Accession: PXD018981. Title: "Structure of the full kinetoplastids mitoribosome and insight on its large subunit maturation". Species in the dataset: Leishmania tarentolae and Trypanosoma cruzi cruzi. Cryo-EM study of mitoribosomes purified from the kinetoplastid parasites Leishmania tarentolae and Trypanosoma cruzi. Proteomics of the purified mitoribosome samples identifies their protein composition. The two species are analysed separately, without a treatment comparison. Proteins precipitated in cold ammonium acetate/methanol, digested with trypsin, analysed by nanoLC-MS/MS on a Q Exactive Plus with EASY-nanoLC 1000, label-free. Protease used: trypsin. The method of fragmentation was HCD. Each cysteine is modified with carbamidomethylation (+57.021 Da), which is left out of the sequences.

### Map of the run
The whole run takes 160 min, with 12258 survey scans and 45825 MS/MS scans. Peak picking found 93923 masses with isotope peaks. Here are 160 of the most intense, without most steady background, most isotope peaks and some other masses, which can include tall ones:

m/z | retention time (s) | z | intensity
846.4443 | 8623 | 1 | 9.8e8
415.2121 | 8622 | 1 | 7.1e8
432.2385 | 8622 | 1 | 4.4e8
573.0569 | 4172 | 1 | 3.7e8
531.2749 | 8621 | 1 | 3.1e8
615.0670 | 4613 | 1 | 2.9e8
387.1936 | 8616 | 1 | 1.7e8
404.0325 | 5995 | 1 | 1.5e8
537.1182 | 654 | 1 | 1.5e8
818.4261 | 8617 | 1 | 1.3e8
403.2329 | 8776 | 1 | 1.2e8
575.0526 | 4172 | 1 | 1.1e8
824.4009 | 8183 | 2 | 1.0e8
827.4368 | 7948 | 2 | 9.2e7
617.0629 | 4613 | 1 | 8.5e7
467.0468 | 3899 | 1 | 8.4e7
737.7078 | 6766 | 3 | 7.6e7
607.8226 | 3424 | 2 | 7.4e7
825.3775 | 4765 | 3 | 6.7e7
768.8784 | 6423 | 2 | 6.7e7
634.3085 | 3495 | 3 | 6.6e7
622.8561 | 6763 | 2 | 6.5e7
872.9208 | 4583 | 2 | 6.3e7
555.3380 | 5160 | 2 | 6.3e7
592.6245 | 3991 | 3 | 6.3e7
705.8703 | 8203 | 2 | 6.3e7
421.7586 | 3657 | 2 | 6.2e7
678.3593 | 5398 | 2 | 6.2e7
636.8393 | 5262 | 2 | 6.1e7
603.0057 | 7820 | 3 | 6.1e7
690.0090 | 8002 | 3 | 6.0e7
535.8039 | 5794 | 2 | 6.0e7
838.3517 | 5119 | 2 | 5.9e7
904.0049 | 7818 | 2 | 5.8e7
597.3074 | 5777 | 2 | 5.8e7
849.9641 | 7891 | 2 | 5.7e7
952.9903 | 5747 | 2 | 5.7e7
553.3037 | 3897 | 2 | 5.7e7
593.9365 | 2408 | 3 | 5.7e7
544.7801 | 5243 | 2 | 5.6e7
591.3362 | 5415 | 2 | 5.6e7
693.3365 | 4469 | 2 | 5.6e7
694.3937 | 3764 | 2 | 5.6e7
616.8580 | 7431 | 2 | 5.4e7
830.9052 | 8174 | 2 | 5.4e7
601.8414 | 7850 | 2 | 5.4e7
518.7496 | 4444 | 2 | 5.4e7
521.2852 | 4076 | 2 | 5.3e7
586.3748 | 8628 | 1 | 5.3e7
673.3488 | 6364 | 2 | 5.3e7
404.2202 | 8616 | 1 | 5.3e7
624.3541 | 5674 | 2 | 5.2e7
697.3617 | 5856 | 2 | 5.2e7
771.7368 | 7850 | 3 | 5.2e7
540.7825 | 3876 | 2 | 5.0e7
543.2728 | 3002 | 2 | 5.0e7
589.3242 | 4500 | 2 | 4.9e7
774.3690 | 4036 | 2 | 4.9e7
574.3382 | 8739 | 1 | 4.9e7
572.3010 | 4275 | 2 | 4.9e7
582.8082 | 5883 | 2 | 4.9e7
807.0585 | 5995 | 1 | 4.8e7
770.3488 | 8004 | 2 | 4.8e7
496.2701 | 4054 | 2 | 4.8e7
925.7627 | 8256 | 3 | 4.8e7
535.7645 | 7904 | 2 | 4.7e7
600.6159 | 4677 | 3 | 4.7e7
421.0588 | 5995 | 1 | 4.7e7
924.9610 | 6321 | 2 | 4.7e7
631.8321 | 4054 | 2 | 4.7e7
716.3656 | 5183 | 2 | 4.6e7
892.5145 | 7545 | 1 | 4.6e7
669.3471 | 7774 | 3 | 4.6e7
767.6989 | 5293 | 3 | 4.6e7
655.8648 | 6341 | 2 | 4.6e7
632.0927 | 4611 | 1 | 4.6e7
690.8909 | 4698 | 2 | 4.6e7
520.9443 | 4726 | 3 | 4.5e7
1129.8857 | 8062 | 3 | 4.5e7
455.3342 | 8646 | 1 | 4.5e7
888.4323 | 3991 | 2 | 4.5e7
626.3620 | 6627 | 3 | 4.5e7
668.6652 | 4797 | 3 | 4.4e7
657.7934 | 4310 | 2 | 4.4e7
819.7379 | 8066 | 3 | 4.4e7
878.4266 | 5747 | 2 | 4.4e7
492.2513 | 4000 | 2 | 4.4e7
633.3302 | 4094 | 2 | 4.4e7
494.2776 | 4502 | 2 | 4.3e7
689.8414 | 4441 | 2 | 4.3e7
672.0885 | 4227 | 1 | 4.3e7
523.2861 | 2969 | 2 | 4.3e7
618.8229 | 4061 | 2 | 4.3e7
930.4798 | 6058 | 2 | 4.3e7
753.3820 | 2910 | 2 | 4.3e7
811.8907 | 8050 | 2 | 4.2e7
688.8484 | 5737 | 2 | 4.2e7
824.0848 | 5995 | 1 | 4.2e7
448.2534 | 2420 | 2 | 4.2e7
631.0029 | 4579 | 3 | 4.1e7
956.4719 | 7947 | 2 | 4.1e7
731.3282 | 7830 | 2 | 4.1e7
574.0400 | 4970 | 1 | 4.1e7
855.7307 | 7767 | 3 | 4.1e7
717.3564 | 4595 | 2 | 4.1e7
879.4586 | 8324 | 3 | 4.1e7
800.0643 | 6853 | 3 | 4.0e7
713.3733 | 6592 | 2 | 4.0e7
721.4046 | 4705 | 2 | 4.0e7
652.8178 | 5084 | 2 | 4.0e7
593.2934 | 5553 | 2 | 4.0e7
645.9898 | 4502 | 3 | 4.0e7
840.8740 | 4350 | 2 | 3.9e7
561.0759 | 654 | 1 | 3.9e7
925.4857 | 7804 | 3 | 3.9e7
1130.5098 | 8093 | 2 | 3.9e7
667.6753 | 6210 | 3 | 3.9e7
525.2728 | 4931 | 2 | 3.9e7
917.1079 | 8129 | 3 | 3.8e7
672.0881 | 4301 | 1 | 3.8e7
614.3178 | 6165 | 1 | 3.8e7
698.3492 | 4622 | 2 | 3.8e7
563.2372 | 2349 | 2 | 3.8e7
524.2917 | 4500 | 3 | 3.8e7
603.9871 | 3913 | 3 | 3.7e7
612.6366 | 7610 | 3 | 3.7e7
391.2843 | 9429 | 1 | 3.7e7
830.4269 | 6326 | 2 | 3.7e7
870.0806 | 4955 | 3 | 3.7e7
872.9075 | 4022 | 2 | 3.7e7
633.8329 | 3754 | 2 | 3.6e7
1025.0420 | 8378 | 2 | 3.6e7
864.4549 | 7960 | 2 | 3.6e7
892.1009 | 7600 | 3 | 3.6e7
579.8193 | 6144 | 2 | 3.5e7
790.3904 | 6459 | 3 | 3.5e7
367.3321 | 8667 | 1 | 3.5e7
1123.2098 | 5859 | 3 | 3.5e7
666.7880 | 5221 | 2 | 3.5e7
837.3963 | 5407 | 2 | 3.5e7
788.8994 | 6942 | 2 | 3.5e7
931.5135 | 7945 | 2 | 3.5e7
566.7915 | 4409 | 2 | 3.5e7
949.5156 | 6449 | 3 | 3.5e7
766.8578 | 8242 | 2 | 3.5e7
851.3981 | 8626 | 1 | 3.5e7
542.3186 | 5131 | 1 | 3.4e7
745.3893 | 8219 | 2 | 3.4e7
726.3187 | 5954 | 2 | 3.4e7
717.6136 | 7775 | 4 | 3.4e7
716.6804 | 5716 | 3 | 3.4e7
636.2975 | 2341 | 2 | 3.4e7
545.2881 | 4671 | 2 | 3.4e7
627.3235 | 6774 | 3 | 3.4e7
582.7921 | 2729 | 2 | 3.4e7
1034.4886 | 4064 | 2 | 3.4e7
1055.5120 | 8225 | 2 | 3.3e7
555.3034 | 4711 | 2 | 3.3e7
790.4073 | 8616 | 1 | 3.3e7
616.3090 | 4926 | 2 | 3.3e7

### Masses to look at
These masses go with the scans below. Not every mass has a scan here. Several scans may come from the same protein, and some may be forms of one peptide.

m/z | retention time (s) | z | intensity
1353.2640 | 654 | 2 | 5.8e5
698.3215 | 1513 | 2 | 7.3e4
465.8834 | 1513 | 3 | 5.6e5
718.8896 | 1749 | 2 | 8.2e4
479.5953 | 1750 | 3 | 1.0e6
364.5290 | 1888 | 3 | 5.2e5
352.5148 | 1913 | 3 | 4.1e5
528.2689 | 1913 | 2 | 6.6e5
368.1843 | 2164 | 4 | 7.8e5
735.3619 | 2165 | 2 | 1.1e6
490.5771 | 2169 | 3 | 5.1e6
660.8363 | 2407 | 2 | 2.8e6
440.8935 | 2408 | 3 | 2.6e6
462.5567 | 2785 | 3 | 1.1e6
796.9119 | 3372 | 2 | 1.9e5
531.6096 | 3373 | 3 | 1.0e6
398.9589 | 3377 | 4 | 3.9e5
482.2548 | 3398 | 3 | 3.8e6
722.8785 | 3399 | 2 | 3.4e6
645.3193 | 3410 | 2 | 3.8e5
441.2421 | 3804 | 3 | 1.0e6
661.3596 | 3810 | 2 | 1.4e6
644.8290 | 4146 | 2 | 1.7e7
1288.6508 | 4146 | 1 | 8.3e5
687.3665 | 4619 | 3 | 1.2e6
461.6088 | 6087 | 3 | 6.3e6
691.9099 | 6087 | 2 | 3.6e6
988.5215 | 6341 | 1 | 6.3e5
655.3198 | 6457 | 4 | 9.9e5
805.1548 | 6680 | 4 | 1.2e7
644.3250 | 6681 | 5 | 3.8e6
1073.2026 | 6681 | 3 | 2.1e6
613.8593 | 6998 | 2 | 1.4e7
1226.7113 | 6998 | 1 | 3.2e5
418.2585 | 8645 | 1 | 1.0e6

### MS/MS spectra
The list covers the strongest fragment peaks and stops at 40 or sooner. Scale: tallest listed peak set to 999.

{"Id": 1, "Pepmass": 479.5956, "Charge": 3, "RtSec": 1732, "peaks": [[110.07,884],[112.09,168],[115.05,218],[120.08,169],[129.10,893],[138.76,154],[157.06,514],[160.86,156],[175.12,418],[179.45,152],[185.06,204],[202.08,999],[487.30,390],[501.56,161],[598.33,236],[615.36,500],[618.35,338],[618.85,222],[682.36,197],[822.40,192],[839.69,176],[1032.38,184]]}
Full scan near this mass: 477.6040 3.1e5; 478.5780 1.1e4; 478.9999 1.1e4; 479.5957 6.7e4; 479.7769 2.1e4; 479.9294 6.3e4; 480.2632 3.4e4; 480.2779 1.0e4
Peptide matches:
- SNVERVHQAQIR: 0.90
Peak labels:
y1	175.12
y4	487.30
y5	615.36
y10++	618.35
b2	202.08
y5-NH3	598.33
b2-NH3	185.06
imm. H	110.07
imm. R-NH3	112.09

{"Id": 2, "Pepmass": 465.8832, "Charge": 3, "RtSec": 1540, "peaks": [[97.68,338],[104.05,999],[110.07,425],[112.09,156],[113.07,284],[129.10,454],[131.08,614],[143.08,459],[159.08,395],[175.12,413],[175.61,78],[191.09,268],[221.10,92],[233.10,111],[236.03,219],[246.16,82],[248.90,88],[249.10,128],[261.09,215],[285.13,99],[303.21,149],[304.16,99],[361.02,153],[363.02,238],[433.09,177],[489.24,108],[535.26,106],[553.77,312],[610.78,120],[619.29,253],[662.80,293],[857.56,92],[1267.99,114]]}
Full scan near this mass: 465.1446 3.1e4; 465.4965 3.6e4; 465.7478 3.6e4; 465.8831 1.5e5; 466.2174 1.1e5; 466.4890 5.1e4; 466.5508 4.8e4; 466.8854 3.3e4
Peptide matches:
- ASMEMEKERER: 0.95
Peak labels:
y1	175.12
y2	304.16
y7++	489.24
y8++	553.77
y9++	619.29
y10++	662.80
b2	159.08
y9-NH3++	610.78
a2	131.08
internal ME-CO	233.10
internal ME	261.09
imm. M	104.05
imm. R-NH3	112.09

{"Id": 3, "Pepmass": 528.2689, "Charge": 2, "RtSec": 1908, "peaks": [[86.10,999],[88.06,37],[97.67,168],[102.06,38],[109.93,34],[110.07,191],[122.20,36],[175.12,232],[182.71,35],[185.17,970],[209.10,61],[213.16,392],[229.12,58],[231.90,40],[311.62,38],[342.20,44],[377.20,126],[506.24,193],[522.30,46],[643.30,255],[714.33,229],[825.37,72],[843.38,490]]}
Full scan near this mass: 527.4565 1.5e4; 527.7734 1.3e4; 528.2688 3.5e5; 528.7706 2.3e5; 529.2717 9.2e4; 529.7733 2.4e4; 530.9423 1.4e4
Peptide matches:
- LVEAHEAMR: 0.99
Peak labels:
y1	175.12
y3	377.20
y4	506.24
y5	643.30
y6	714.33
y7	843.38
b2	213.16
b3	342.20
y7-H2O	825.37
a2	185.17
internal AH	209.10
internal VE	229.12
imm. L/I	86.10
imm. E	102.06
imm. H	110.07

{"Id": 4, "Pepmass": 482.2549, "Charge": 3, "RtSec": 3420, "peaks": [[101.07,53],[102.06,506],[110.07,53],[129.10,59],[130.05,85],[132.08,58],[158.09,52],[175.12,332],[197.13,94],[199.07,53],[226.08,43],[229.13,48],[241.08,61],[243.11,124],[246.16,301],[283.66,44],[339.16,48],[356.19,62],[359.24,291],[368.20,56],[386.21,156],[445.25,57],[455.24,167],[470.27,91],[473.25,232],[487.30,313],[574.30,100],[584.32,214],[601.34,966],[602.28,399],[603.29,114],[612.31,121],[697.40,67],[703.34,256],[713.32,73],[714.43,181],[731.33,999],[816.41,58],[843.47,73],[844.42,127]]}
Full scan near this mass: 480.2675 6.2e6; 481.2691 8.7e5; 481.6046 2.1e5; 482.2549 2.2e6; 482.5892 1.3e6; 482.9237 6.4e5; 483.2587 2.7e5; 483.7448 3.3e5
Peptide matches:
- RGATSEEINQLAR: 0.99
Peak labels:
y1	175.12
y2	246.16
y3	359.24
y4	487.30
y5	601.34
y6	714.43
y7	843.47
b4	386.21
b5	473.25
b7	731.33
b8	844.42
y1-NH3	158.09
y2-NH3	229.13
y4-NH3	470.27
y5-NH3	584.32
y6-NH3	697.40
b4-H2O	368.20
b5-H2O	455.24
b7-H2O	713.32
a5	445.25
a7	703.34
internal NQ	243.11
internal INQ	356.19
imm. Q	101.07
imm. E	102.06

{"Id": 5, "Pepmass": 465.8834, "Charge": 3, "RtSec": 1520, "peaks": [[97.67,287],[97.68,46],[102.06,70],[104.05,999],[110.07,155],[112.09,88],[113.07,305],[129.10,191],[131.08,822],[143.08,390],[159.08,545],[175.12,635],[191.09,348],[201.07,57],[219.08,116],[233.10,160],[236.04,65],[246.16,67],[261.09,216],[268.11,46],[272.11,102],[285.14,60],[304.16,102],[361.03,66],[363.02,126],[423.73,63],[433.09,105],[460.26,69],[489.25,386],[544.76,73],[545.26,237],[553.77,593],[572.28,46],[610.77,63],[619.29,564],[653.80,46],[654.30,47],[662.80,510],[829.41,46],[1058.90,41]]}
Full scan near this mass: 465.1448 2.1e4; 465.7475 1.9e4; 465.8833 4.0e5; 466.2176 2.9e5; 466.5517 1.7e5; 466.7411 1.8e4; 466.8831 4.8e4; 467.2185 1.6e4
Same precursor as scan 2 and at about the same time. The peaks in common include scan 2's b2, y1, y2, y7++, y8++, y9++ and y10++.
Peptide matches:
- ASMEMEKERER: 0.99
Peak labels:
y1	175.12
y2	304.16
y3	460.26
y6++	423.73
y7++	489.25
y8++	553.77
y9++	619.29
y10++	662.80
b2	159.08
y4-NH3	572.28
y8-H2O++	544.76
y9-NH3++	610.77
y10-H2O++	653.80
y10-NH3++	654.30
b3-H2O	272.11
a2	131.08
internal SM-CO	191.09
internal SM-H2O	201.07
internal SM	219.08
internal ME-CO	233.10
internal ME	261.09
imm. E	102.06
imm. M	104.05
imm. R-NH3	112.09

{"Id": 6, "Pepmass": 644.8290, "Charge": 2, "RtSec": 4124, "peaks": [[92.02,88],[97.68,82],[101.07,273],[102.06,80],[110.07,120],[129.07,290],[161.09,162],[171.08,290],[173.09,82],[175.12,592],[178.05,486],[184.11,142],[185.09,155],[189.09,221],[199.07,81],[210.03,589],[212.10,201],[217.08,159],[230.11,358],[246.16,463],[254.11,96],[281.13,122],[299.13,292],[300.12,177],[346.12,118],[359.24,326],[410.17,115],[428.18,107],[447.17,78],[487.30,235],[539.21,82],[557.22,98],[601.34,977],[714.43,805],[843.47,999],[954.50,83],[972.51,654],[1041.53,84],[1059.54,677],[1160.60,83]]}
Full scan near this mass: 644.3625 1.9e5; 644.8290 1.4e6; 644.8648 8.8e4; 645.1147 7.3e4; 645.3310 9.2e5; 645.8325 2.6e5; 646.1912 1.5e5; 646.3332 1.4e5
Compared with scan 4, this peptide measures about 156.10 Da lighter. Recurring here: that scan's y1, y2, y3, y4, y5, y6 and y7. Moved by the same mass: that scan's b4 to 230.11 (b3 here).
Peptide matches:
- GATSEEINQLAR: 0.99
Peak labels:
y1	175.12
y2	246.16
y3	359.24
y4	487.30
y5	601.34
y6	714.43
y7	843.47
y8	972.51
y9	1059.54
b2	129.07
b3	230.11
y8-H2O	954.50
y9-H2O	1041.53
b3-H2O	212.10
b4-H2O	299.13
b5-H2O	428.18
b6-H2O	557.22
a2	101.07
internal TS-CO	161.09
internal TS-H2O	171.08
internal AT	173.09
internal TS	189.09
internal SE-H2O	199.07
internal SE	217.08
internal SEE	346.12
internal TSEE	447.17
imm. E	102.06

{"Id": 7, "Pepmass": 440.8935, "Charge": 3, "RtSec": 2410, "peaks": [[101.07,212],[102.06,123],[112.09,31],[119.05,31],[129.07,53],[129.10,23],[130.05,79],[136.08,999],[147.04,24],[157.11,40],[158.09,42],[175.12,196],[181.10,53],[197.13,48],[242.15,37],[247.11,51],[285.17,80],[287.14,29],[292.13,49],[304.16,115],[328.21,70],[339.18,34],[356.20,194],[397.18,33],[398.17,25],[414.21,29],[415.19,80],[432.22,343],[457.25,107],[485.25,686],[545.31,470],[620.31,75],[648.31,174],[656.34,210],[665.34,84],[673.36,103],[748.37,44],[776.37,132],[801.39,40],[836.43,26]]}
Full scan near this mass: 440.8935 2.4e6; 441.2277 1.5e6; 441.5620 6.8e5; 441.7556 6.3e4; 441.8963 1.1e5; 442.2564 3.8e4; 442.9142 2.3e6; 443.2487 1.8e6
Peptide matches:
- RQAEYQLQER: 0.99
Peak labels:
y1	175.12
y2	304.16
y3	432.22
y4	545.31
y5	673.36
y6	836.43
b2	285.17
b3	356.20
b4	485.25
b5	648.31
b6	776.37
y1-H2O	157.11
y1-NH3	158.09
y2-NH3	287.14
y3-H2O	414.21
y3-NH3	415.19
y5-NH3	656.34
b3-NH3	339.18
a3	328.21
a4	457.25
a5	620.31
a6	748.37
internal QL	242.15
internal YQ	292.13
imm. Q	101.07
imm. E	102.06
imm. R-NH3	112.09
imm. Y	136.08

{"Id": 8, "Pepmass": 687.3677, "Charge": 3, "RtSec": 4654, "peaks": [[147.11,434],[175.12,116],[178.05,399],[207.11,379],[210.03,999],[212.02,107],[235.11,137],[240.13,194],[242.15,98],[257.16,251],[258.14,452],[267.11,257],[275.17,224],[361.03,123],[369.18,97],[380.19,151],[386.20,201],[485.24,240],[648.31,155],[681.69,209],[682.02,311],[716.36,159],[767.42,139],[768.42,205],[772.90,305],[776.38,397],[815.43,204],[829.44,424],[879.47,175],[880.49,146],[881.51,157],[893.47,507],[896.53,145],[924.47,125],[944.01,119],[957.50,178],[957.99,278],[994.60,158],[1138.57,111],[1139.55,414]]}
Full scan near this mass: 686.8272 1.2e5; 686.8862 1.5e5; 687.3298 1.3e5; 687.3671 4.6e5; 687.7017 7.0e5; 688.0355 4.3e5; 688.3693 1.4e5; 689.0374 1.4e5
Relative to scan 7, this peptide measures about 739.42 Da heavier. The peaks in common include scan 7's b4, b5 and b6.
Peptide matches:
- RQAEYQLQERELLQQK: 0.99
Peak labels:
y1	147.11
y2	275.17
b4	485.24
b5	648.31
b6	776.38
b11++	716.36
b12++	772.90
b13++	829.44
b14++	893.47
b15++	957.50
y2-H2O	257.16
y2-NH3	258.14
y3-NH3	386.20
y7-H2O	896.53
y14-H2O++	879.47
prec-NH3+++	681.69
internal QL	242.15
prec-NH3+++ isotope	682.02

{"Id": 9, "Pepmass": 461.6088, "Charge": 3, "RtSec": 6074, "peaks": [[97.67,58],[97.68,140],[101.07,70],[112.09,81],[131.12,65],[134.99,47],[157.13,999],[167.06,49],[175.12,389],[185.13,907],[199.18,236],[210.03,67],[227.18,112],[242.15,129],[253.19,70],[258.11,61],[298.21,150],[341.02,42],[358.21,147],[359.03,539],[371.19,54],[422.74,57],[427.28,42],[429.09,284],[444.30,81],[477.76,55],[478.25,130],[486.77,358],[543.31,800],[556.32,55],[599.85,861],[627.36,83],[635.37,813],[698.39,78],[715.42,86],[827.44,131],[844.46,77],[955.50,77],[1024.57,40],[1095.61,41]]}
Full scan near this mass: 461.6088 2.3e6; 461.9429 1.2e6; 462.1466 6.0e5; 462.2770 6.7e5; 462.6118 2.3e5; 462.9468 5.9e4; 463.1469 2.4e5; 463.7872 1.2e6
Peptide matches:
- IAILQEAAELRR: 0.99
Peak labels:
y1	175.12
y3	444.30
y6	715.42
y6++	358.21
y7	844.46
y7++	422.74
y8++	486.77
y9++	543.31
y10++	599.85
y11++	635.37
b2	185.13
b3	298.21
y3-NH3	427.28
y4-NH3	556.32
y5-NH3	627.36
y6-NH3	698.39
y7-NH3	827.44
y8-NH3	955.50
y8-H2O++	477.76
y8-NH3++	478.25
a2	157.13
internal IL-CO	199.18
internal IL	227.18
internal LQ	242.15
internal QE	258.11
internal LQE	371.19
imm. Q	101.07
imm. R-NH3	112.09

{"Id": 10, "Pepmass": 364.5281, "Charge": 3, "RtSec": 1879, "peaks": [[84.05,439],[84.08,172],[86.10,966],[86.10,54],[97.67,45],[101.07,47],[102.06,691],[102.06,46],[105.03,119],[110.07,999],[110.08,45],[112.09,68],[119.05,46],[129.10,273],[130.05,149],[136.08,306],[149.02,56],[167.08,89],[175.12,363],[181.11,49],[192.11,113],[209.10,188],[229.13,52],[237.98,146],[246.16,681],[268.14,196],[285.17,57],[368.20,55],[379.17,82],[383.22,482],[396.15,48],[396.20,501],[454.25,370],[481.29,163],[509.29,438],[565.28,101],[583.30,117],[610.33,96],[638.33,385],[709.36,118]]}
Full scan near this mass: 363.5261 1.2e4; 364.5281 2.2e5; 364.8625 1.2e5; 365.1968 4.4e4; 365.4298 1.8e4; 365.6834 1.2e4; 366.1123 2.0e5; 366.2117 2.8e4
Peptide matches:
- (pyro)-QRQLEAHAR: 0.99
Peak labels:
y1	175.12
y2	246.16
y3	383.22
y3++	192.11
y4	454.25
y5	583.30
b2	268.14
b3	396.20
b4	509.29
b5	638.33
b6	709.36
y2-NH3	229.13
y5-H2O	565.28
b3-NH3	379.17
a1	84.05
a3	368.20
a4	481.29
a5	610.33
internal AH-CO	181.11
internal AH	209.10
internal RQ	285.17
imm. L/I	86.10
imm. Q	101.07
imm. E	102.06
imm. H	110.07
imm. R-NH3	112.09

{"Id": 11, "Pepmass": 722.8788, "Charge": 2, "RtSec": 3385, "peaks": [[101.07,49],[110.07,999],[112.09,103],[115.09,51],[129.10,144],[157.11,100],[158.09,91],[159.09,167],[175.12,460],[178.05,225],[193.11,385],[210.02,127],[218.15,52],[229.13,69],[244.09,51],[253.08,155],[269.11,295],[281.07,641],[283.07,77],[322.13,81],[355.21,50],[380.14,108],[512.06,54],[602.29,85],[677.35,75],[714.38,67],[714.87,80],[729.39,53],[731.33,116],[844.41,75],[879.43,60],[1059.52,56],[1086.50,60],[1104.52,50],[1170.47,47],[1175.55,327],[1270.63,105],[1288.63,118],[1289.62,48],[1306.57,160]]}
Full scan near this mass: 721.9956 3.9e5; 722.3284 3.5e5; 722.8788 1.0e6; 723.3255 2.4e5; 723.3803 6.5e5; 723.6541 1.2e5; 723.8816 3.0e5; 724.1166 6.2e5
The same neutral mass as scan 4, at another charge. Recurring here: scan 4's b7, b8 and y1.
Peptide matches:
- RGATSEEINQLAR: 0.99
Peak labels:
y1	175.12
y9	1059.52
y12	1288.63
b6	602.29
b7	731.33
b8	844.41
b10	1086.50
b12	1270.63
y1-H2O	157.11
y1-NH3	158.09
y2-NH3	229.13
prec-NH3++	714.38
imm. Q	101.07
imm. R-NH3	112.09

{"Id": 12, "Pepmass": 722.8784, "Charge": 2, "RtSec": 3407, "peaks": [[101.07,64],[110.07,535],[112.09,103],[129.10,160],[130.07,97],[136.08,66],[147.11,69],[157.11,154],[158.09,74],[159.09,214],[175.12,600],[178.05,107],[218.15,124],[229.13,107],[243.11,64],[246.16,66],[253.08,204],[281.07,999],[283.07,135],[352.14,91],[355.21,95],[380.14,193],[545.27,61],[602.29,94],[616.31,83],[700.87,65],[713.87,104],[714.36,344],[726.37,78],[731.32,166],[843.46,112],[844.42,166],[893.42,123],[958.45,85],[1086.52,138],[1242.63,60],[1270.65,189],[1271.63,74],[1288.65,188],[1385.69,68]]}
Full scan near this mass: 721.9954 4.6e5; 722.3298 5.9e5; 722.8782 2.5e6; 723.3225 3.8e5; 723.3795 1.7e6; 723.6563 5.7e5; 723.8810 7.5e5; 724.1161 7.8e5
The same neutral mass as scan 4, in a different charge state and at about the same time. Recurring here: scan 4's b7, b8, y1, y2 and y7.
Peptide matches:
- RGATSEEINQLAR: 0.99
Peak labels:
y1	175.12
y2	246.16
y7	843.46
y11++	616.31
y12	1288.65
b6	602.29
b7	731.32
b8	844.42
b9	958.45
b10	1086.52
b12	1270.65
y1-H2O	157.11
y1-NH3	158.09
y2-NH3	229.13
y12-NH3	1271.63
prec-H2O++	713.87
prec-NH3++	714.36
imm. Q	101.07
imm. R-NH3	112.09

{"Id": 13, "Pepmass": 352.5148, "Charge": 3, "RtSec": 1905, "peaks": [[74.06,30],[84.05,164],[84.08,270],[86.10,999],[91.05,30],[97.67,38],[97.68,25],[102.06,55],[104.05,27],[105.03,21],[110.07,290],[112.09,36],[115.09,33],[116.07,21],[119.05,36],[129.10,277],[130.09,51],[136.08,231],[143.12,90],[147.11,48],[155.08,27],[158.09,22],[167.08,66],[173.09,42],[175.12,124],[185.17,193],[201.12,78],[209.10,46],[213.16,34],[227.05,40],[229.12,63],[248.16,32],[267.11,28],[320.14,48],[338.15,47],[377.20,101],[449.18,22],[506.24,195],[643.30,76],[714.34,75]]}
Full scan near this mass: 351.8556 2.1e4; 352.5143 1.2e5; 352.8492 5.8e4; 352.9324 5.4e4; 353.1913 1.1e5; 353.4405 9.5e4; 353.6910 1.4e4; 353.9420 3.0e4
The same neutral mass as scan 3, in a different charge state and at about the same time. Recurring here: scan 3's b2, y1, y3, y4, y5 and y6.
Peptide matches:
- LVEAHEAMR: 0.99
Peak labels:
y1	175.12
y3	377.20
y4	506.24
y5	643.30
y6	714.34
b2	213.16
y1-NH3	158.09
a2	185.17
internal VE-CO	201.12
internal AH	209.10
internal VE	229.12
internal HE	267.11
internal EAH-H2O	320.14
internal EAH	338.15
imm. E-H2O	84.05
imm. L/I	86.10
imm. E	102.06
imm. M	104.05
imm. H	110.07
imm. R-NH3	112.09

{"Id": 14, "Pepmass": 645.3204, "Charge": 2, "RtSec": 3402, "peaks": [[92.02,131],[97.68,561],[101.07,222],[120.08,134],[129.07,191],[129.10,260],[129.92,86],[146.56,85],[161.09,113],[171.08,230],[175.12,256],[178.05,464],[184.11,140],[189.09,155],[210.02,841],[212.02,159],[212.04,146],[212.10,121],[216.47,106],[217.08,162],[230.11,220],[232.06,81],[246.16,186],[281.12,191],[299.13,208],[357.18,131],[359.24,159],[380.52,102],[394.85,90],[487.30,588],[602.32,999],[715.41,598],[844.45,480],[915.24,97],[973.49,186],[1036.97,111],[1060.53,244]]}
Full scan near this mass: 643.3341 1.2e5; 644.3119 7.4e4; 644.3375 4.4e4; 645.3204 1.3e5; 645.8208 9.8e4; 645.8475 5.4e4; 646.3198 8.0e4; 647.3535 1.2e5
Compared with scan 6, this peptide measures about 0.98 Da heavier. Shared peaks include that scan's b2, b3, y1, y2, y3 and y4. Shifted by that mass: that scan's y5 to 602.32, y6 to 715.41, y7 to 844.45, y8 to 973.49, y9 to 1060.53.
Peptide matches:
- GATSEEIN(deam)QLAR: 0.95
Peak labels:
y1	175.12
y2	246.16
y3	359.24
y4	487.30
y5	602.32
y6	715.41
y7	844.45
y8	973.49
y9	1060.53
b2	129.07
b3	230.11
b3-H2O	212.10
b4-H2O	299.13
a2	101.07
internal TS-CO	161.09
internal TS-H2O	171.08
internal TS	189.09
internal SE	217.08
internal IN(deam)Q	357.18

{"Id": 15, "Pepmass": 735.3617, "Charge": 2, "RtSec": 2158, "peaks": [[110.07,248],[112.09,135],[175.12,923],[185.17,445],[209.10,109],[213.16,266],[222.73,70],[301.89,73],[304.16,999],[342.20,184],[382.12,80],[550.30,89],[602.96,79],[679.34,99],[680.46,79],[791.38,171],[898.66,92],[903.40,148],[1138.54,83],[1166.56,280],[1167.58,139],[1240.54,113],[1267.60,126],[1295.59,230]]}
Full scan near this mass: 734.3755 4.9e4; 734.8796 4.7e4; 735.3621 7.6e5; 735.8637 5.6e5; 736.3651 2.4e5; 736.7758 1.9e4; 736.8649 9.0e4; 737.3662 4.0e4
Relative to scan 3, the neutral mass is about 414.19 Da heavier. The peaks in common include that scan's b2, b3 and y1. Moved by the same mass: scan 3's y3 to 791.38 (y6 here).
Peptide matches:
- LVEAHEAMREER: 0.99
Peak labels:
y1	175.12
y2	304.16
y6	791.38
b2	213.16
b3	342.20
b5	550.30
b6	679.34
b10	1166.56
y7-NH3	903.40
y10-NH3	1240.54
a2	185.17
internal AH	209.10
imm. H	110.07
imm. R-NH3	112.09

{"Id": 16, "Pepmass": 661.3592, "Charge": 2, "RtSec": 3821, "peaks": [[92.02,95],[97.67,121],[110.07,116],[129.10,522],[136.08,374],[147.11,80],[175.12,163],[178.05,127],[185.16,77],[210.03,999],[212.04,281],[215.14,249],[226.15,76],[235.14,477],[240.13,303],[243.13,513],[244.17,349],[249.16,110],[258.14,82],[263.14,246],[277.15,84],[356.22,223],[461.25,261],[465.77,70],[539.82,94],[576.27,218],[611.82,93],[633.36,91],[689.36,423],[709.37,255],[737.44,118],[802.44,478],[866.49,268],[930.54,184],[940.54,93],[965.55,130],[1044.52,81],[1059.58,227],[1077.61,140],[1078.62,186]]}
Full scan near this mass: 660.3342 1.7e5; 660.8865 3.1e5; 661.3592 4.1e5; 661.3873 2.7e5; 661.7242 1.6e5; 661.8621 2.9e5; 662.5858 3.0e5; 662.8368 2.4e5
Peptide matches:
- VYEKLLDQSAR: 0.99
Peak labels:
y1	175.12
y4	461.25
y5	576.27
y6	689.36
y7	802.44
y8	930.54
y8++	465.77
y9	1059.58
y10++	611.82
b2	263.14
b5	633.36
a2	235.14
imm. Y	136.08
Likely also present: LELVESIRHPK (2+, m/z 660.89): y1 147.11, b2 243.13, y2 244.17, b3 356.22, y6 737.44, y7 866.49, b8 940.54, b9 1077.61

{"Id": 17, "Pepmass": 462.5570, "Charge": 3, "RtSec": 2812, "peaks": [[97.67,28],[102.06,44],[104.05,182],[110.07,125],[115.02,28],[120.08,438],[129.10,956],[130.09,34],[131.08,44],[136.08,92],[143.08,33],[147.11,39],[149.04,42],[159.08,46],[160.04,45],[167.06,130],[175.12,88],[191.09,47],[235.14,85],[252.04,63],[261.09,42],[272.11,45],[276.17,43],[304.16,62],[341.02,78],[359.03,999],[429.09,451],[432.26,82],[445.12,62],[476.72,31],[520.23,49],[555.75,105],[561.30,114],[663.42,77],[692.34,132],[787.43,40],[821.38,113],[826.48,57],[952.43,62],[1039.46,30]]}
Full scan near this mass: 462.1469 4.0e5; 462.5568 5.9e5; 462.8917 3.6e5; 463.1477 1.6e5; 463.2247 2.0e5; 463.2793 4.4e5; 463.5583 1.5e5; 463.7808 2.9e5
Peptide matches:
- FKASMEMEKER: 0.99
Peak labels:
y1	175.12
y2	304.16
y3	432.26
y4	561.30
y5	692.34
y6	821.38
y7	952.43
y7++	476.72
y8	1039.46
y8++	520.23
y9++	555.75
b2	276.17
imm. E	102.06
imm. M	104.05
imm. F	120.08

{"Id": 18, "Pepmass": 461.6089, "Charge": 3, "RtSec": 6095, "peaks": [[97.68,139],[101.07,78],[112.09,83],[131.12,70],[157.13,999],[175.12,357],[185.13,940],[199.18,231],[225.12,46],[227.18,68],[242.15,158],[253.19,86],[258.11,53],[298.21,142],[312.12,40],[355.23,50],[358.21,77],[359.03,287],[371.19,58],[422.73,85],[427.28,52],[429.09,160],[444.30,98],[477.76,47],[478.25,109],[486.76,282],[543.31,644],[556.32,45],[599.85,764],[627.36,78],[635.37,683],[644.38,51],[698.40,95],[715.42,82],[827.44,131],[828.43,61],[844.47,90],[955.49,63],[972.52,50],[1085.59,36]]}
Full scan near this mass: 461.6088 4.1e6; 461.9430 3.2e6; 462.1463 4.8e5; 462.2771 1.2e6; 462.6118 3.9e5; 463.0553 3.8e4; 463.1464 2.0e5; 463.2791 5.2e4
Same precursor as scan 9 and at about the same time. Recurring here: that scan's y6, y6++, y7, y7++, y8++, y9++, y10++ and y11++.
Peptide matches:
- IAILQEAAELRR: 0.99
Peak labels:
y1	175.12
y3	444.30
y5	644.38
y6	715.42
y6++	358.21
y7	844.47
y7++	422.73
y8	972.52
y8++	486.76
y9++	543.31
y10++	599.85
y11++	635.37
b2	185.13
b3	298.21
y3-NH3	427.28
y4-NH3	556.32
y5-NH3	627.36
y6-NH3	698.40
y7-NH3	827.44
y8-NH3	955.49
y8-H2O++	477.76
y8-NH3++	478.25
a2	157.13
internal IL-CO	199.18
internal IL	227.18
internal LQ	242.15
internal QE	258.11
internal ILQ	355.23
internal LQE	371.19
imm. Q	101.07
imm. R-NH3	112.09

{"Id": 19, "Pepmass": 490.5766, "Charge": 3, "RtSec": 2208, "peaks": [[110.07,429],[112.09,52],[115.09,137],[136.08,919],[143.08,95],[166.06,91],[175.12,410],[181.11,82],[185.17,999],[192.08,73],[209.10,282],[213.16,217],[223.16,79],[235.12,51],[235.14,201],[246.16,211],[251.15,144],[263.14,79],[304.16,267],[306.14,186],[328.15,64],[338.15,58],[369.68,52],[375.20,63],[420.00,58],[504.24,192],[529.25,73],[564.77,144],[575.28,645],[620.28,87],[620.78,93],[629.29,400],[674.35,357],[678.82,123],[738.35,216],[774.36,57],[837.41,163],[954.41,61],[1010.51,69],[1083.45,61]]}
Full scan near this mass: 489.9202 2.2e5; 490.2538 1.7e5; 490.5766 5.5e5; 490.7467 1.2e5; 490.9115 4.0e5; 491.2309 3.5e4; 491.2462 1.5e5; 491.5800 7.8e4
Same neutral mass as scan 15, at another charge. The peaks in common include scan 15's b2, y1 and y2.
Peptide matches:
- LVEAHEAMREER: 0.99
Peak labels:
y1	175.12
y2	304.16
y8++	529.25
y9++	564.77
y10++	629.29
y11++	678.82
b2	213.16
y6-NH3	774.36
y10-H2O++	620.28
y10-NH3++	620.78
a2	185.17
internal AH-CO	181.11
internal AH	209.10
internal EAH	338.15
imm. H	110.07
imm. R-NH3	112.09

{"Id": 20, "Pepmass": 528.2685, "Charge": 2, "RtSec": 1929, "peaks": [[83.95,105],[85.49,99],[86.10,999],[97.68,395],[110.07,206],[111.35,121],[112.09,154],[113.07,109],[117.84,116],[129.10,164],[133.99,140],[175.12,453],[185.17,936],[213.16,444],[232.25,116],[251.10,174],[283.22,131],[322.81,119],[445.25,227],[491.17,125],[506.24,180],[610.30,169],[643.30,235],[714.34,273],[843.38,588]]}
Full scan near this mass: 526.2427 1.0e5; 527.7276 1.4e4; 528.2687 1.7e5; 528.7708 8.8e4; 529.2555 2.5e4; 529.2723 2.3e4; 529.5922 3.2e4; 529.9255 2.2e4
Same neutral mass as scan 13, in a different charge state and at about the same time. Shared peaks include that scan's b2, y1, y4, y5 and y6.
Peptide matches:
- LVEAHEAMR: 0.99
Peak labels:
y1	175.12
y4	506.24
y5	643.30
y6	714.34
y7	843.38
b2	213.16
a2	185.17
imm. L/I	86.10
imm. H	110.07
imm. R-NH3	112.09

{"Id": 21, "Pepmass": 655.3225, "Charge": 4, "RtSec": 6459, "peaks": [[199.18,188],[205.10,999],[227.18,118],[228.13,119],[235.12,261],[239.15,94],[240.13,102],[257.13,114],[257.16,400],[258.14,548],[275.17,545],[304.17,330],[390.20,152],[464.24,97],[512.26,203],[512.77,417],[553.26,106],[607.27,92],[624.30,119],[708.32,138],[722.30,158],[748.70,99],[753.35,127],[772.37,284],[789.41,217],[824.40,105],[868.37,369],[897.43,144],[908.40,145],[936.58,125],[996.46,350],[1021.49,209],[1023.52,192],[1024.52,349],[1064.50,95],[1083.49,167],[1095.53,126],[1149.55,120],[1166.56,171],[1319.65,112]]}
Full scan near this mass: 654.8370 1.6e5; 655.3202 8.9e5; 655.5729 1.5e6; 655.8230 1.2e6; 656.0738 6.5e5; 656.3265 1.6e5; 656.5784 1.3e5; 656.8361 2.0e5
Peptide matches:
- FGVAGQQHWAELQAVKDEAYDQK: 0.99
Peak labels:
y2	275.17
y3	390.20
y4	553.26
y5	624.30
y6	753.35
y7	868.37
y8	996.46
y9	1095.53
y10	1166.56
y15++	897.43
y19+++	748.70
y20+++	772.37
y22+++	824.40
b2	205.10
b3	304.17
y2-H2O	257.16
y2-NH3	258.14
y5-NH3	607.27
y10-NH3	1149.55
y17-NH3++	1021.49
b10-H2O	1064.50
internal GVA	228.13
internal QQ	257.13

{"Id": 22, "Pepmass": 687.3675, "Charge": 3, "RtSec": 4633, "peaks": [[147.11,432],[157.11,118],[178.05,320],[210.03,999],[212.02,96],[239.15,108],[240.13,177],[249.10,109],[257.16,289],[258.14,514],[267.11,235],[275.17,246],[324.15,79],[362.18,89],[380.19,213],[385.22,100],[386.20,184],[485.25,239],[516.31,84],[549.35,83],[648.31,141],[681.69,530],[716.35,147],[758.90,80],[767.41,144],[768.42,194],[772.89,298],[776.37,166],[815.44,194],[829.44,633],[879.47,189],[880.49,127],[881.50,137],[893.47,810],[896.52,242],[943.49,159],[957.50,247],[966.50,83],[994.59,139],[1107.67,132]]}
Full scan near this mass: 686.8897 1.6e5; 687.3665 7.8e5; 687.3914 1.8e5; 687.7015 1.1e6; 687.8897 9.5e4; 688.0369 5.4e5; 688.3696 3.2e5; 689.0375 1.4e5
The same precursor as scan 8 and at about the same time. Recurring here: scan 8's b6, b11++, b12++, b13++, b14++, b15++, y1 and y2.
Peptide matches:
- RQAEYQLQERELLQQK: 0.99
Peak labels:
y1	147.11
y2	275.17
y4	516.31
b4	485.25
b5	648.31
b6	776.37
b11++	716.35
b12++	772.89
b13++	829.44
b14++	893.47
b15++	957.50
y2-H2O	257.16
y2-NH3	258.14
y3-H2O	385.22
y3-NH3	386.20
y14-H2O++	879.47
y15-H2O++	943.49
prec-NH3+++	681.69

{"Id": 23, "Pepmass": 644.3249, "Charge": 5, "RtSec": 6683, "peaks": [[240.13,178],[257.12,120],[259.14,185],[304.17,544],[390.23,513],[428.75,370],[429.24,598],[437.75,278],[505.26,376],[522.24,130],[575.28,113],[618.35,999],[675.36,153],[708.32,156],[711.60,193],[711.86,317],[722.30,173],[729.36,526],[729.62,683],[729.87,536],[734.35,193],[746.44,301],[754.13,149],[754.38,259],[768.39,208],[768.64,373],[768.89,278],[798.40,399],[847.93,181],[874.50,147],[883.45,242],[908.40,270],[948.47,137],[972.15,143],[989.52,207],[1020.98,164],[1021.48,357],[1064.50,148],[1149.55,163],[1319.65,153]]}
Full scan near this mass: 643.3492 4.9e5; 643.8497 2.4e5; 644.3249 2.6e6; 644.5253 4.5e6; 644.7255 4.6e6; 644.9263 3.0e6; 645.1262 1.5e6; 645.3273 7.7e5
Compared with scan 21, the neutral mass is about 599.33 Da heavier. Shared peaks include that scan's b3. Moved by the same mass, divided by the ion's charge: that scan's y2 to 874.50 (y8 here), y3 to 989.52 (y9 here), y19+++ to 948.47 (y25+++ here), y20+++ to 972.15 (y26+++ here).
Peptide matches:
- FGVAGQQHWAELQAVKDEAYDQKLDTAAK: 0.90
Peak labels:
y4	390.23
y5	505.26
y6	618.35
y7	746.44
y8	874.50
y8++	437.75
y9	989.52
y13++	734.35
y14++	798.40
y15++	847.93
y16++	883.45
y25+++	948.47
y26+++	972.15
b3	304.17
y8-H2O++	428.75
y8-NH3++	429.24
b10-H2O	1064.50
internal QQ	257.12

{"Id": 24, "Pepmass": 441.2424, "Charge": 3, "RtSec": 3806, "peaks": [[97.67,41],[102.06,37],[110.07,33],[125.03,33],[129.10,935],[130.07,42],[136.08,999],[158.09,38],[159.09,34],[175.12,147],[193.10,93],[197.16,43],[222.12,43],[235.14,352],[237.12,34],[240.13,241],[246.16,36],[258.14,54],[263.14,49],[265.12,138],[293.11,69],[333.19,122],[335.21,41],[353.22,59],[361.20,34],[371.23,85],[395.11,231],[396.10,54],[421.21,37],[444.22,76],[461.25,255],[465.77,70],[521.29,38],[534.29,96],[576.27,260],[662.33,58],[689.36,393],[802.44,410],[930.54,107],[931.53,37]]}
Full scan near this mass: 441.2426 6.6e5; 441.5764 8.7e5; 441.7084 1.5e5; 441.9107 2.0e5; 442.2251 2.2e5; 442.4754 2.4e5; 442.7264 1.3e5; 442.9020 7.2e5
The same neutral mass as scan 16, in a different charge state and at about the same time. Shared peaks include scan 16's b2, y1, y4, y5, y6, y7, y8 and y8++.
Peptide matches:
- VYEKLLDQSAR: 0.99
Peak labels:
y1	175.12
y2	246.16
y3	333.19
y4	461.25
y5	576.27
y6	689.36
y7	802.44
y8	930.54
y8++	465.77
b2	263.14
y1-NH3	158.09
y4-NH3	444.22
y4-H2O++	222.12
y9-H2O++	521.29
a2	235.14
internal EK-H2O	240.13
internal EK	258.14
internal YE-CO	265.12
internal YE	293.11
internal EKL-H2O	353.22
internal EKL	371.23
internal YEK	421.21
internal YEKL	534.29
imm. E	102.06
imm. Y	136.08

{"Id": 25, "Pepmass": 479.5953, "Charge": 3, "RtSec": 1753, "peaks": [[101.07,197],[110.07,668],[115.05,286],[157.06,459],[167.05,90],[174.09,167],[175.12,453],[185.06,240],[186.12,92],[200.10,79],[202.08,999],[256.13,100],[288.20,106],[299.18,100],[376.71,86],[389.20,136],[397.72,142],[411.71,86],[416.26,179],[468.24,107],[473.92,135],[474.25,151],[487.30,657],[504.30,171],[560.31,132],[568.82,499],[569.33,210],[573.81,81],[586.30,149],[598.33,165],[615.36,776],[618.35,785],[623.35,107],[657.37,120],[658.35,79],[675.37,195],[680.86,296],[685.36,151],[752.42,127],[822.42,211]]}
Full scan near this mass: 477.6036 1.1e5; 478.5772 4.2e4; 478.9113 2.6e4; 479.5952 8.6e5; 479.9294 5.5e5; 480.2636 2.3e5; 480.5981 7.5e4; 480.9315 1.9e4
The same precursor as scan 1 and at about the same time. Recurring here: scan 1's b2, y1, y4, y5 and y10++.
Peptide matches:
- SNVERVHQAQIR: 0.99
Peak labels:
y1	175.12
y2	288.20
y3	416.26
y4	487.30
y5	615.36
y6	752.42
y6++	376.71
y8++	504.30
y9++	568.82
y10++	618.35
y11++	675.37
b2	202.08
b5	586.30
b6	685.36
b7	822.42
b7++	411.71
y5-NH3	598.33
y9-NH3++	560.31
b2-NH3	185.06
a2	174.09
a6	657.37
prec-NH3+++	473.92
internal QA	200.10
imm. Q	101.07
imm. H	110.07
prec-NH3+++ isotope	474.25

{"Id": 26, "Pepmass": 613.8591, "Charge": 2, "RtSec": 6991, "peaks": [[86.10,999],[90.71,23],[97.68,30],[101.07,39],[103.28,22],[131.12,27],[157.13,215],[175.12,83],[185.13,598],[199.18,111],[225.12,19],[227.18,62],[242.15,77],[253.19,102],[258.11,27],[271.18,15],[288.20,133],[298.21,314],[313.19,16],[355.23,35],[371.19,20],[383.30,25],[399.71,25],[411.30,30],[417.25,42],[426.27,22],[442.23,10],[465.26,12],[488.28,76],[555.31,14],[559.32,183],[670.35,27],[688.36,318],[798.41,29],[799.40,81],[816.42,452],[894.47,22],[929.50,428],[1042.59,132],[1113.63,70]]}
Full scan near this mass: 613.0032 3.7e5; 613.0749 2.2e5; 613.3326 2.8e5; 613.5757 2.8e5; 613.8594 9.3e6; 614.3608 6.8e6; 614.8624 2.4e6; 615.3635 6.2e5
Relative to scan 9, the neutral mass is about 156.10 Da lighter. Recurring here: scan 9's b2, b3 and y1. Moved by the same mass, divided by the ion's charge: scan 9's y3 to 288.20 (y2 here), y6 to 559.32 (y5 here), y7 to 688.36 (y6 here), y9++ to 465.26 (y8++ here).
Peptide matches:
- IAILQEAAELR: 0.99
Peak labels:
y1	175.12
y2	288.20
y3	417.25
y4	488.28
y5	559.32
y6	688.36
y7	816.42
y8	929.50
y8++	465.26
y9	1042.59
y10	1113.63
b2	185.13
b3	298.21
b4	411.30
y2-NH3	271.18
y6-H2O	670.35
y7-H2O	798.41
y7-NH3	799.40
y7-H2O++	399.71
a2	157.13
a4	383.30
internal IL-CO	199.18
internal IL	227.18
internal LQ	242.15
internal QE	258.11
internal ILQ	355.23
internal LQE	371.19
internal AILQ	426.27
internal LQEA	442.23
imm. L/I	86.10
imm. Q	101.07

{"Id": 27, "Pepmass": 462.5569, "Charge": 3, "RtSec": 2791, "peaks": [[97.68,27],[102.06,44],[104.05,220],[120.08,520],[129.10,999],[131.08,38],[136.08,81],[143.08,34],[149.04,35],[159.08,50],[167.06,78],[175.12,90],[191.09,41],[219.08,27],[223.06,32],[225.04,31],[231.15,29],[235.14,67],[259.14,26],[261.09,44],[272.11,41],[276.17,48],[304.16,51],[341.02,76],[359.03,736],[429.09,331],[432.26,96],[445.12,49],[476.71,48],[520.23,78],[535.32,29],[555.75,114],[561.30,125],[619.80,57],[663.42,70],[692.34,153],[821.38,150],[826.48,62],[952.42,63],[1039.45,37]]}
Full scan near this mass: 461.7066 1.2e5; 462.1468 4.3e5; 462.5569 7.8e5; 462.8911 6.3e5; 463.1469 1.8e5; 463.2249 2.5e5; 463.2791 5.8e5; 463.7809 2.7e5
Same precursor as scan 17 and at about the same time. Recurring here: scan 17's y4, y5, y6, y7, y7++, y8, y8++ and y9++.
Peptide matches:
- FKASMEMEKER: 0.99
Peak labels:
y1	175.12
y2	304.16
y3	432.26
y4	561.30
y5	692.34
y6	821.38
y7	952.42
y7++	476.71
y8	1039.45
y8++	520.23
y9++	555.75
y10++	619.80
b2	276.17
b2-NH3	259.14
imm. E	102.06
imm. M	104.05
imm. F	120.08

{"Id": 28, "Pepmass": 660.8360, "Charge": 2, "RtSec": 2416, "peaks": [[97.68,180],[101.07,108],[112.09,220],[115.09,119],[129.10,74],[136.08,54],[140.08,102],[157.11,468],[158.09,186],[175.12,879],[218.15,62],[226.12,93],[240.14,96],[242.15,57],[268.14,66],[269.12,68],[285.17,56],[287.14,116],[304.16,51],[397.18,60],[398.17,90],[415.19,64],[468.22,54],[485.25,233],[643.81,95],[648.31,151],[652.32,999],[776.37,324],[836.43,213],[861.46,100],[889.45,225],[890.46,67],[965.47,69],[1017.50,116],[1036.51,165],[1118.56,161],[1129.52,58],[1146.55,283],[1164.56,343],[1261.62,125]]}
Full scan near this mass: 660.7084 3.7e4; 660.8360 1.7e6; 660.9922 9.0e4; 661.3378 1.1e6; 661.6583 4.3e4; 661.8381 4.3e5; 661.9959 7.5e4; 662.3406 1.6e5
Same neutral mass as scan 7, at another charge and at about the same time. Recurring here: scan 7's b2, b4, b5, b6, y1, y2 and y6.
Peptide matches:
- RQAEYQLQER: 0.99
Peak labels:
y1	175.12
y2	304.16
y6	836.43
y7	965.47
y8	1036.51
y9	1164.56
b2	285.17
b4	485.25
b5	648.31
b6	776.37
b7	889.45
b8	1017.50
b9	1146.55
y1-H2O	157.11
y1-NH3	158.09
y2-NH3	287.14
y3-NH3	415.19
b2-NH3	268.14
b4-NH3	468.22
b9-NH3	1129.52
a7	861.46
a9	1118.56
prec-NH3++	652.32
internal QL	242.15
imm. Q	101.07
imm. R-NH3	112.09
imm. Y	136.08

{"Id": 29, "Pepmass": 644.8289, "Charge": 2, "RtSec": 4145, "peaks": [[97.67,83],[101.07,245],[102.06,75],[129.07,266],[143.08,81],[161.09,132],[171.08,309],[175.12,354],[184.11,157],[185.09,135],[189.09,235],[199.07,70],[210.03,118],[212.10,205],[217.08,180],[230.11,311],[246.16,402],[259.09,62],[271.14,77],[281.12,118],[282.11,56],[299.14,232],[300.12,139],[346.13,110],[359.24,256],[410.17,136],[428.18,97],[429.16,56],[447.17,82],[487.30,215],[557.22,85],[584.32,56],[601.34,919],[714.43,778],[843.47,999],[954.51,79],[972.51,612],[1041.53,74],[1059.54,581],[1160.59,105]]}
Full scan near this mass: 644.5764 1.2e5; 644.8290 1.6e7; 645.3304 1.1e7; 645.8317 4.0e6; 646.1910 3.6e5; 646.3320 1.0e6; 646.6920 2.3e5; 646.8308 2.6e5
The same precursor as scan 6 and at about the same time. The peaks in common include that scan's y2, y3, y4, y5, y6, y7, y8 and y9.
Peptide matches:
- GATSEEINQLAR: 0.99
Peak labels:
y1	175.12
y2	246.16
y3	359.24
y4	487.30
y5	601.34
y6	714.43
y7	843.47
y8	972.51
y9	1059.54
y10	1160.59
b2	129.07
b3	230.11
y5-NH3	584.32
y9-H2O	1041.53
b3-H2O	212.10
b4-H2O	299.14
b5-H2O	428.18
b6-H2O	557.22
a2	101.07
internal TS-CO	161.09
internal TS-H2O	171.08
internal TS	189.09
internal SE-H2O	199.07
internal SE	217.08
internal EE	259.09
internal SEE	346.13
internal TSEE	447.17
imm. E	102.06

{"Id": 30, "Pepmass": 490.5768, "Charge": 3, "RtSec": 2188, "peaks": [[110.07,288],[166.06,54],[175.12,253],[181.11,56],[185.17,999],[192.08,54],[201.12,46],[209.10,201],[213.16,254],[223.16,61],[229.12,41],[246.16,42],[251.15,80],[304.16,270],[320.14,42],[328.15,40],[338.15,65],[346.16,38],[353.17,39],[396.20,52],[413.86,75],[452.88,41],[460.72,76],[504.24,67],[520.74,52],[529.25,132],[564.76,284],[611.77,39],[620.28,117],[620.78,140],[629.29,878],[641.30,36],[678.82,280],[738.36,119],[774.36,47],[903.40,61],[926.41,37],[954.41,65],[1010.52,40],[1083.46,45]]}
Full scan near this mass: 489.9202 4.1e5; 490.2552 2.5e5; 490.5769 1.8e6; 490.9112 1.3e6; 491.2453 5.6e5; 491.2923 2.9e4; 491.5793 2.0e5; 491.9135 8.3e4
The same neutral mass as scan 15, at another charge and at about the same time. The peaks in common include scan 15's b2, y1 and y2.
Peptide matches:
- LVEAHEAMREER: 0.99
Peak labels:
y1	175.12
y2	304.16
y6++	396.20
y7++	460.72
y8++	529.25
y9++	564.76
y10++	629.29
y11++	678.82
y11+++	452.88
b2	213.16
y6-NH3	774.36
y7-NH3	903.40
y8-NH3++	520.74
y10-H2O++	620.28
a2	185.17
internal VE-CO	201.12
internal VE	229.12
internal EAH-H2O	320.14
internal EAH	338.15
imm. H	110.07
y10-H2O++ isotope	620.78
Likely also present: AHHLTAVPHEEAR (3+, m/z 489.92): b2 209.10, y2 246.16, b3 346.16, y4 504.24, y5 641.30, y6 738.36

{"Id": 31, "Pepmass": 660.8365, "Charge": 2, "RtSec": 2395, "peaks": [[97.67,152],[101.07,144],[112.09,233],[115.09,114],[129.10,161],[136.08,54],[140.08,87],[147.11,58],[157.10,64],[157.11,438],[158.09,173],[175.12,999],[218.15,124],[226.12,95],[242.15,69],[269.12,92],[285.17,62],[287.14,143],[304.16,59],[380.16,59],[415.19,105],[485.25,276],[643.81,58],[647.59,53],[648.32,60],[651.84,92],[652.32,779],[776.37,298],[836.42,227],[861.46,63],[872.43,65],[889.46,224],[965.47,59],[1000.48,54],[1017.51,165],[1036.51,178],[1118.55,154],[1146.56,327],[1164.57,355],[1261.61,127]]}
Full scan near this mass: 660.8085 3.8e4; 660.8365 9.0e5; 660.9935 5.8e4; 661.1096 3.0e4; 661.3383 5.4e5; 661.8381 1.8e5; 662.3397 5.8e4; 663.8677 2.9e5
Same neutral mass as scan 7, in a different charge state and at about the same time. The peaks in common include that scan's b2, b4, b5, b6, y1, y2 and y6.
Peptide matches:
- RQAEYQLQER: 0.99
Peak labels:
y1	175.12
y2	304.16
y6	836.42
y7	965.47
y8	1036.51
y9	1164.57
b2	285.17
b4	485.25
b5	648.32
b6	776.37
b7	889.46
b8	1017.51
b9	1146.56
y1-H2O	157.11
y1-NH3	158.09
y2-NH3	287.14
y3-NH3	415.19
b7-NH3	872.43
b8-NH3	1000.48
a7	861.46
a9	1118.55
prec-H2O++	651.84
prec-NH3++	652.32
internal QL	242.15
imm. Q	101.07
imm. R-NH3	112.09
imm. Y	136.08

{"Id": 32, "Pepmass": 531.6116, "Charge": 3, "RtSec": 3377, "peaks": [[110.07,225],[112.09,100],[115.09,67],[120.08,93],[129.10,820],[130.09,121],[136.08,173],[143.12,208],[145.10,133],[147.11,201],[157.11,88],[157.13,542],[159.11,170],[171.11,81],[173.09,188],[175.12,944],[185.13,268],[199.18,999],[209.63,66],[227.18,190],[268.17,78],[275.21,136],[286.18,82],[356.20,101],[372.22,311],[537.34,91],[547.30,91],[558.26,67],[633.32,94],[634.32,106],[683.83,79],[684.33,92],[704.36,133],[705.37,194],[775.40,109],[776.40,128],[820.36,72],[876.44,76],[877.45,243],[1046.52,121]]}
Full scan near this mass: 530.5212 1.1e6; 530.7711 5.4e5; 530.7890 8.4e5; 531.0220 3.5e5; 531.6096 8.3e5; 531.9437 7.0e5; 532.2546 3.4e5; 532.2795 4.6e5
Peptide matches:
- LLDQSARFDESRR: 0.90
Peak labels:
y1	175.12
y3++	209.63
y4	547.30
y11++	683.83
b2	227.18
b9	1046.52
y1-H2O	157.11
a2	199.18
imm. R-NH3	112.09
imm. F	120.08
y11++ isotope	684.33

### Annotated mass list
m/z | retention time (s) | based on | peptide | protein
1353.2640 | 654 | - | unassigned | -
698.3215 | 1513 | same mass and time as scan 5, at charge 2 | ASMEMEKERER | Trichohyalin (A0A640KG94)
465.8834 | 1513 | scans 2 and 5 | ASMEMEKERER | Trichohyalin (A0A640KG94)
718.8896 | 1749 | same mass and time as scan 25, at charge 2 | SNVERVHQAQIR | Trichohyalin (A0A640KG94)
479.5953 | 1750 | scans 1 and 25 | SNVERVHQAQIR | Trichohyalin (A0A640KG94)
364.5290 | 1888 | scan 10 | (pyro)-QRQLEAHAR | Trichohyalin (A0A640KG94)
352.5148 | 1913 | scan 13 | LVEAHEAMR | Trichohyalin (A0A640KG94)
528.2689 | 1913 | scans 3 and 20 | LVEAHEAMR | Trichohyalin (A0A640KG94)
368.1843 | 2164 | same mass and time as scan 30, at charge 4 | LVEAHEAMREER | Trichohyalin (A0A640KG94)
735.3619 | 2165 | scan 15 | LVEAHEAMREER | Trichohyalin (A0A640KG94)
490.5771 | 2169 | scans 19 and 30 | LVEAHEAMREER | Trichohyalin (A0A640KG94)
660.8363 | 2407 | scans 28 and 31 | RQAEYQLQER | Trichohyalin (A0A640KG94)
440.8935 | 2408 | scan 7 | RQAEYQLQER | Trichohyalin (A0A640KG94)
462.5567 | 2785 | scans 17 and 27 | FKASMEMEKER | Trichohyalin (A0A640KG94)
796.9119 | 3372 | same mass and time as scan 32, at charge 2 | LLDQSARFDESRR | Trichohyalin (A0A640KG94)
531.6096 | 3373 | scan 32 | LLDQSARFDESRR | Trichohyalin (A0A640KG94)
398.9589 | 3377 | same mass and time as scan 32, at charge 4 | LLDQSARFDESRR | Trichohyalin (A0A640KG94)
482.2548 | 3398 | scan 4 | RGATSEEINQLAR | Trichohyalin (A0A640KG94)
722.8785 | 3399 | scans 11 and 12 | RGATSEEINQLAR | Trichohyalin (A0A640KG94)
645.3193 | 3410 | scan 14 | GATSEEIN(deam)QLAR | Trichohyalin (A0A640KG94)
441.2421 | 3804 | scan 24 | VYEKLLDQSAR | Trichohyalin (A0A640KG94)
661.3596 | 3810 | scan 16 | VYEKLLDQSAR | Trichohyalin (A0A640KG94)
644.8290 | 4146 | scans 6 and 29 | GATSEEINQLAR | Trichohyalin (A0A640KG94)
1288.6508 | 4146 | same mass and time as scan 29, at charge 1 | GATSEEINQLAR | Trichohyalin (A0A640KG94)
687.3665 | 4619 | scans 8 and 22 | RQAEYQLQERELLQQK | Trichohyalin (A0A640KG94)
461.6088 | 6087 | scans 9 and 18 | IAILQEAAELRR | Trichohyalin (A0A640KG94)
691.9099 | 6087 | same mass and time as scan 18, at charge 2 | IAILQEAAELRR | Trichohyalin (A0A640KG94)
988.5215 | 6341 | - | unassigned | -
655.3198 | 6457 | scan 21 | FGVAGQQHWAELQAVKDEAYDQK | Trichohyalin (A0A640KG94)
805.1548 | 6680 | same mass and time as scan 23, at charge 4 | FGVAGQQHWAELQAVKDEAYDQKLDTAAK | Trichohyalin (A0A640KG94)
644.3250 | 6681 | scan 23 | FGVAGQQHWAELQAVKDEAYDQKLDTAAK | Trichohyalin (A0A640KG94)
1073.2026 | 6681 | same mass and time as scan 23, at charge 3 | FGVAGQQHWAELQAVKDEAYDQKLDTAAK | Trichohyalin (A0A640KG94)
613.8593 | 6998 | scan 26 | IAILQEAAELR | Trichohyalin (A0A640KG94)
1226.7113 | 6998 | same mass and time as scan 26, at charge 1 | IAILQEAAELR | Trichohyalin (A0A640KG94)
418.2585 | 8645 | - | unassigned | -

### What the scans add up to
- Scans 1, 2, 3, 4, 5, 6, 7, 8, 9, 10, 11, 12, 13, 14, 15, 16, 17, 18, 19, 20, 21, 22, 23, 24, 25, 26, 27, 28, 29, 30, 31 and 32: 16 peptides of Trichohyalin (LtaPh_2210000, A0A640KG94). These scans cover residues 207-252, 258-294 and 303-352 of its 678 residues.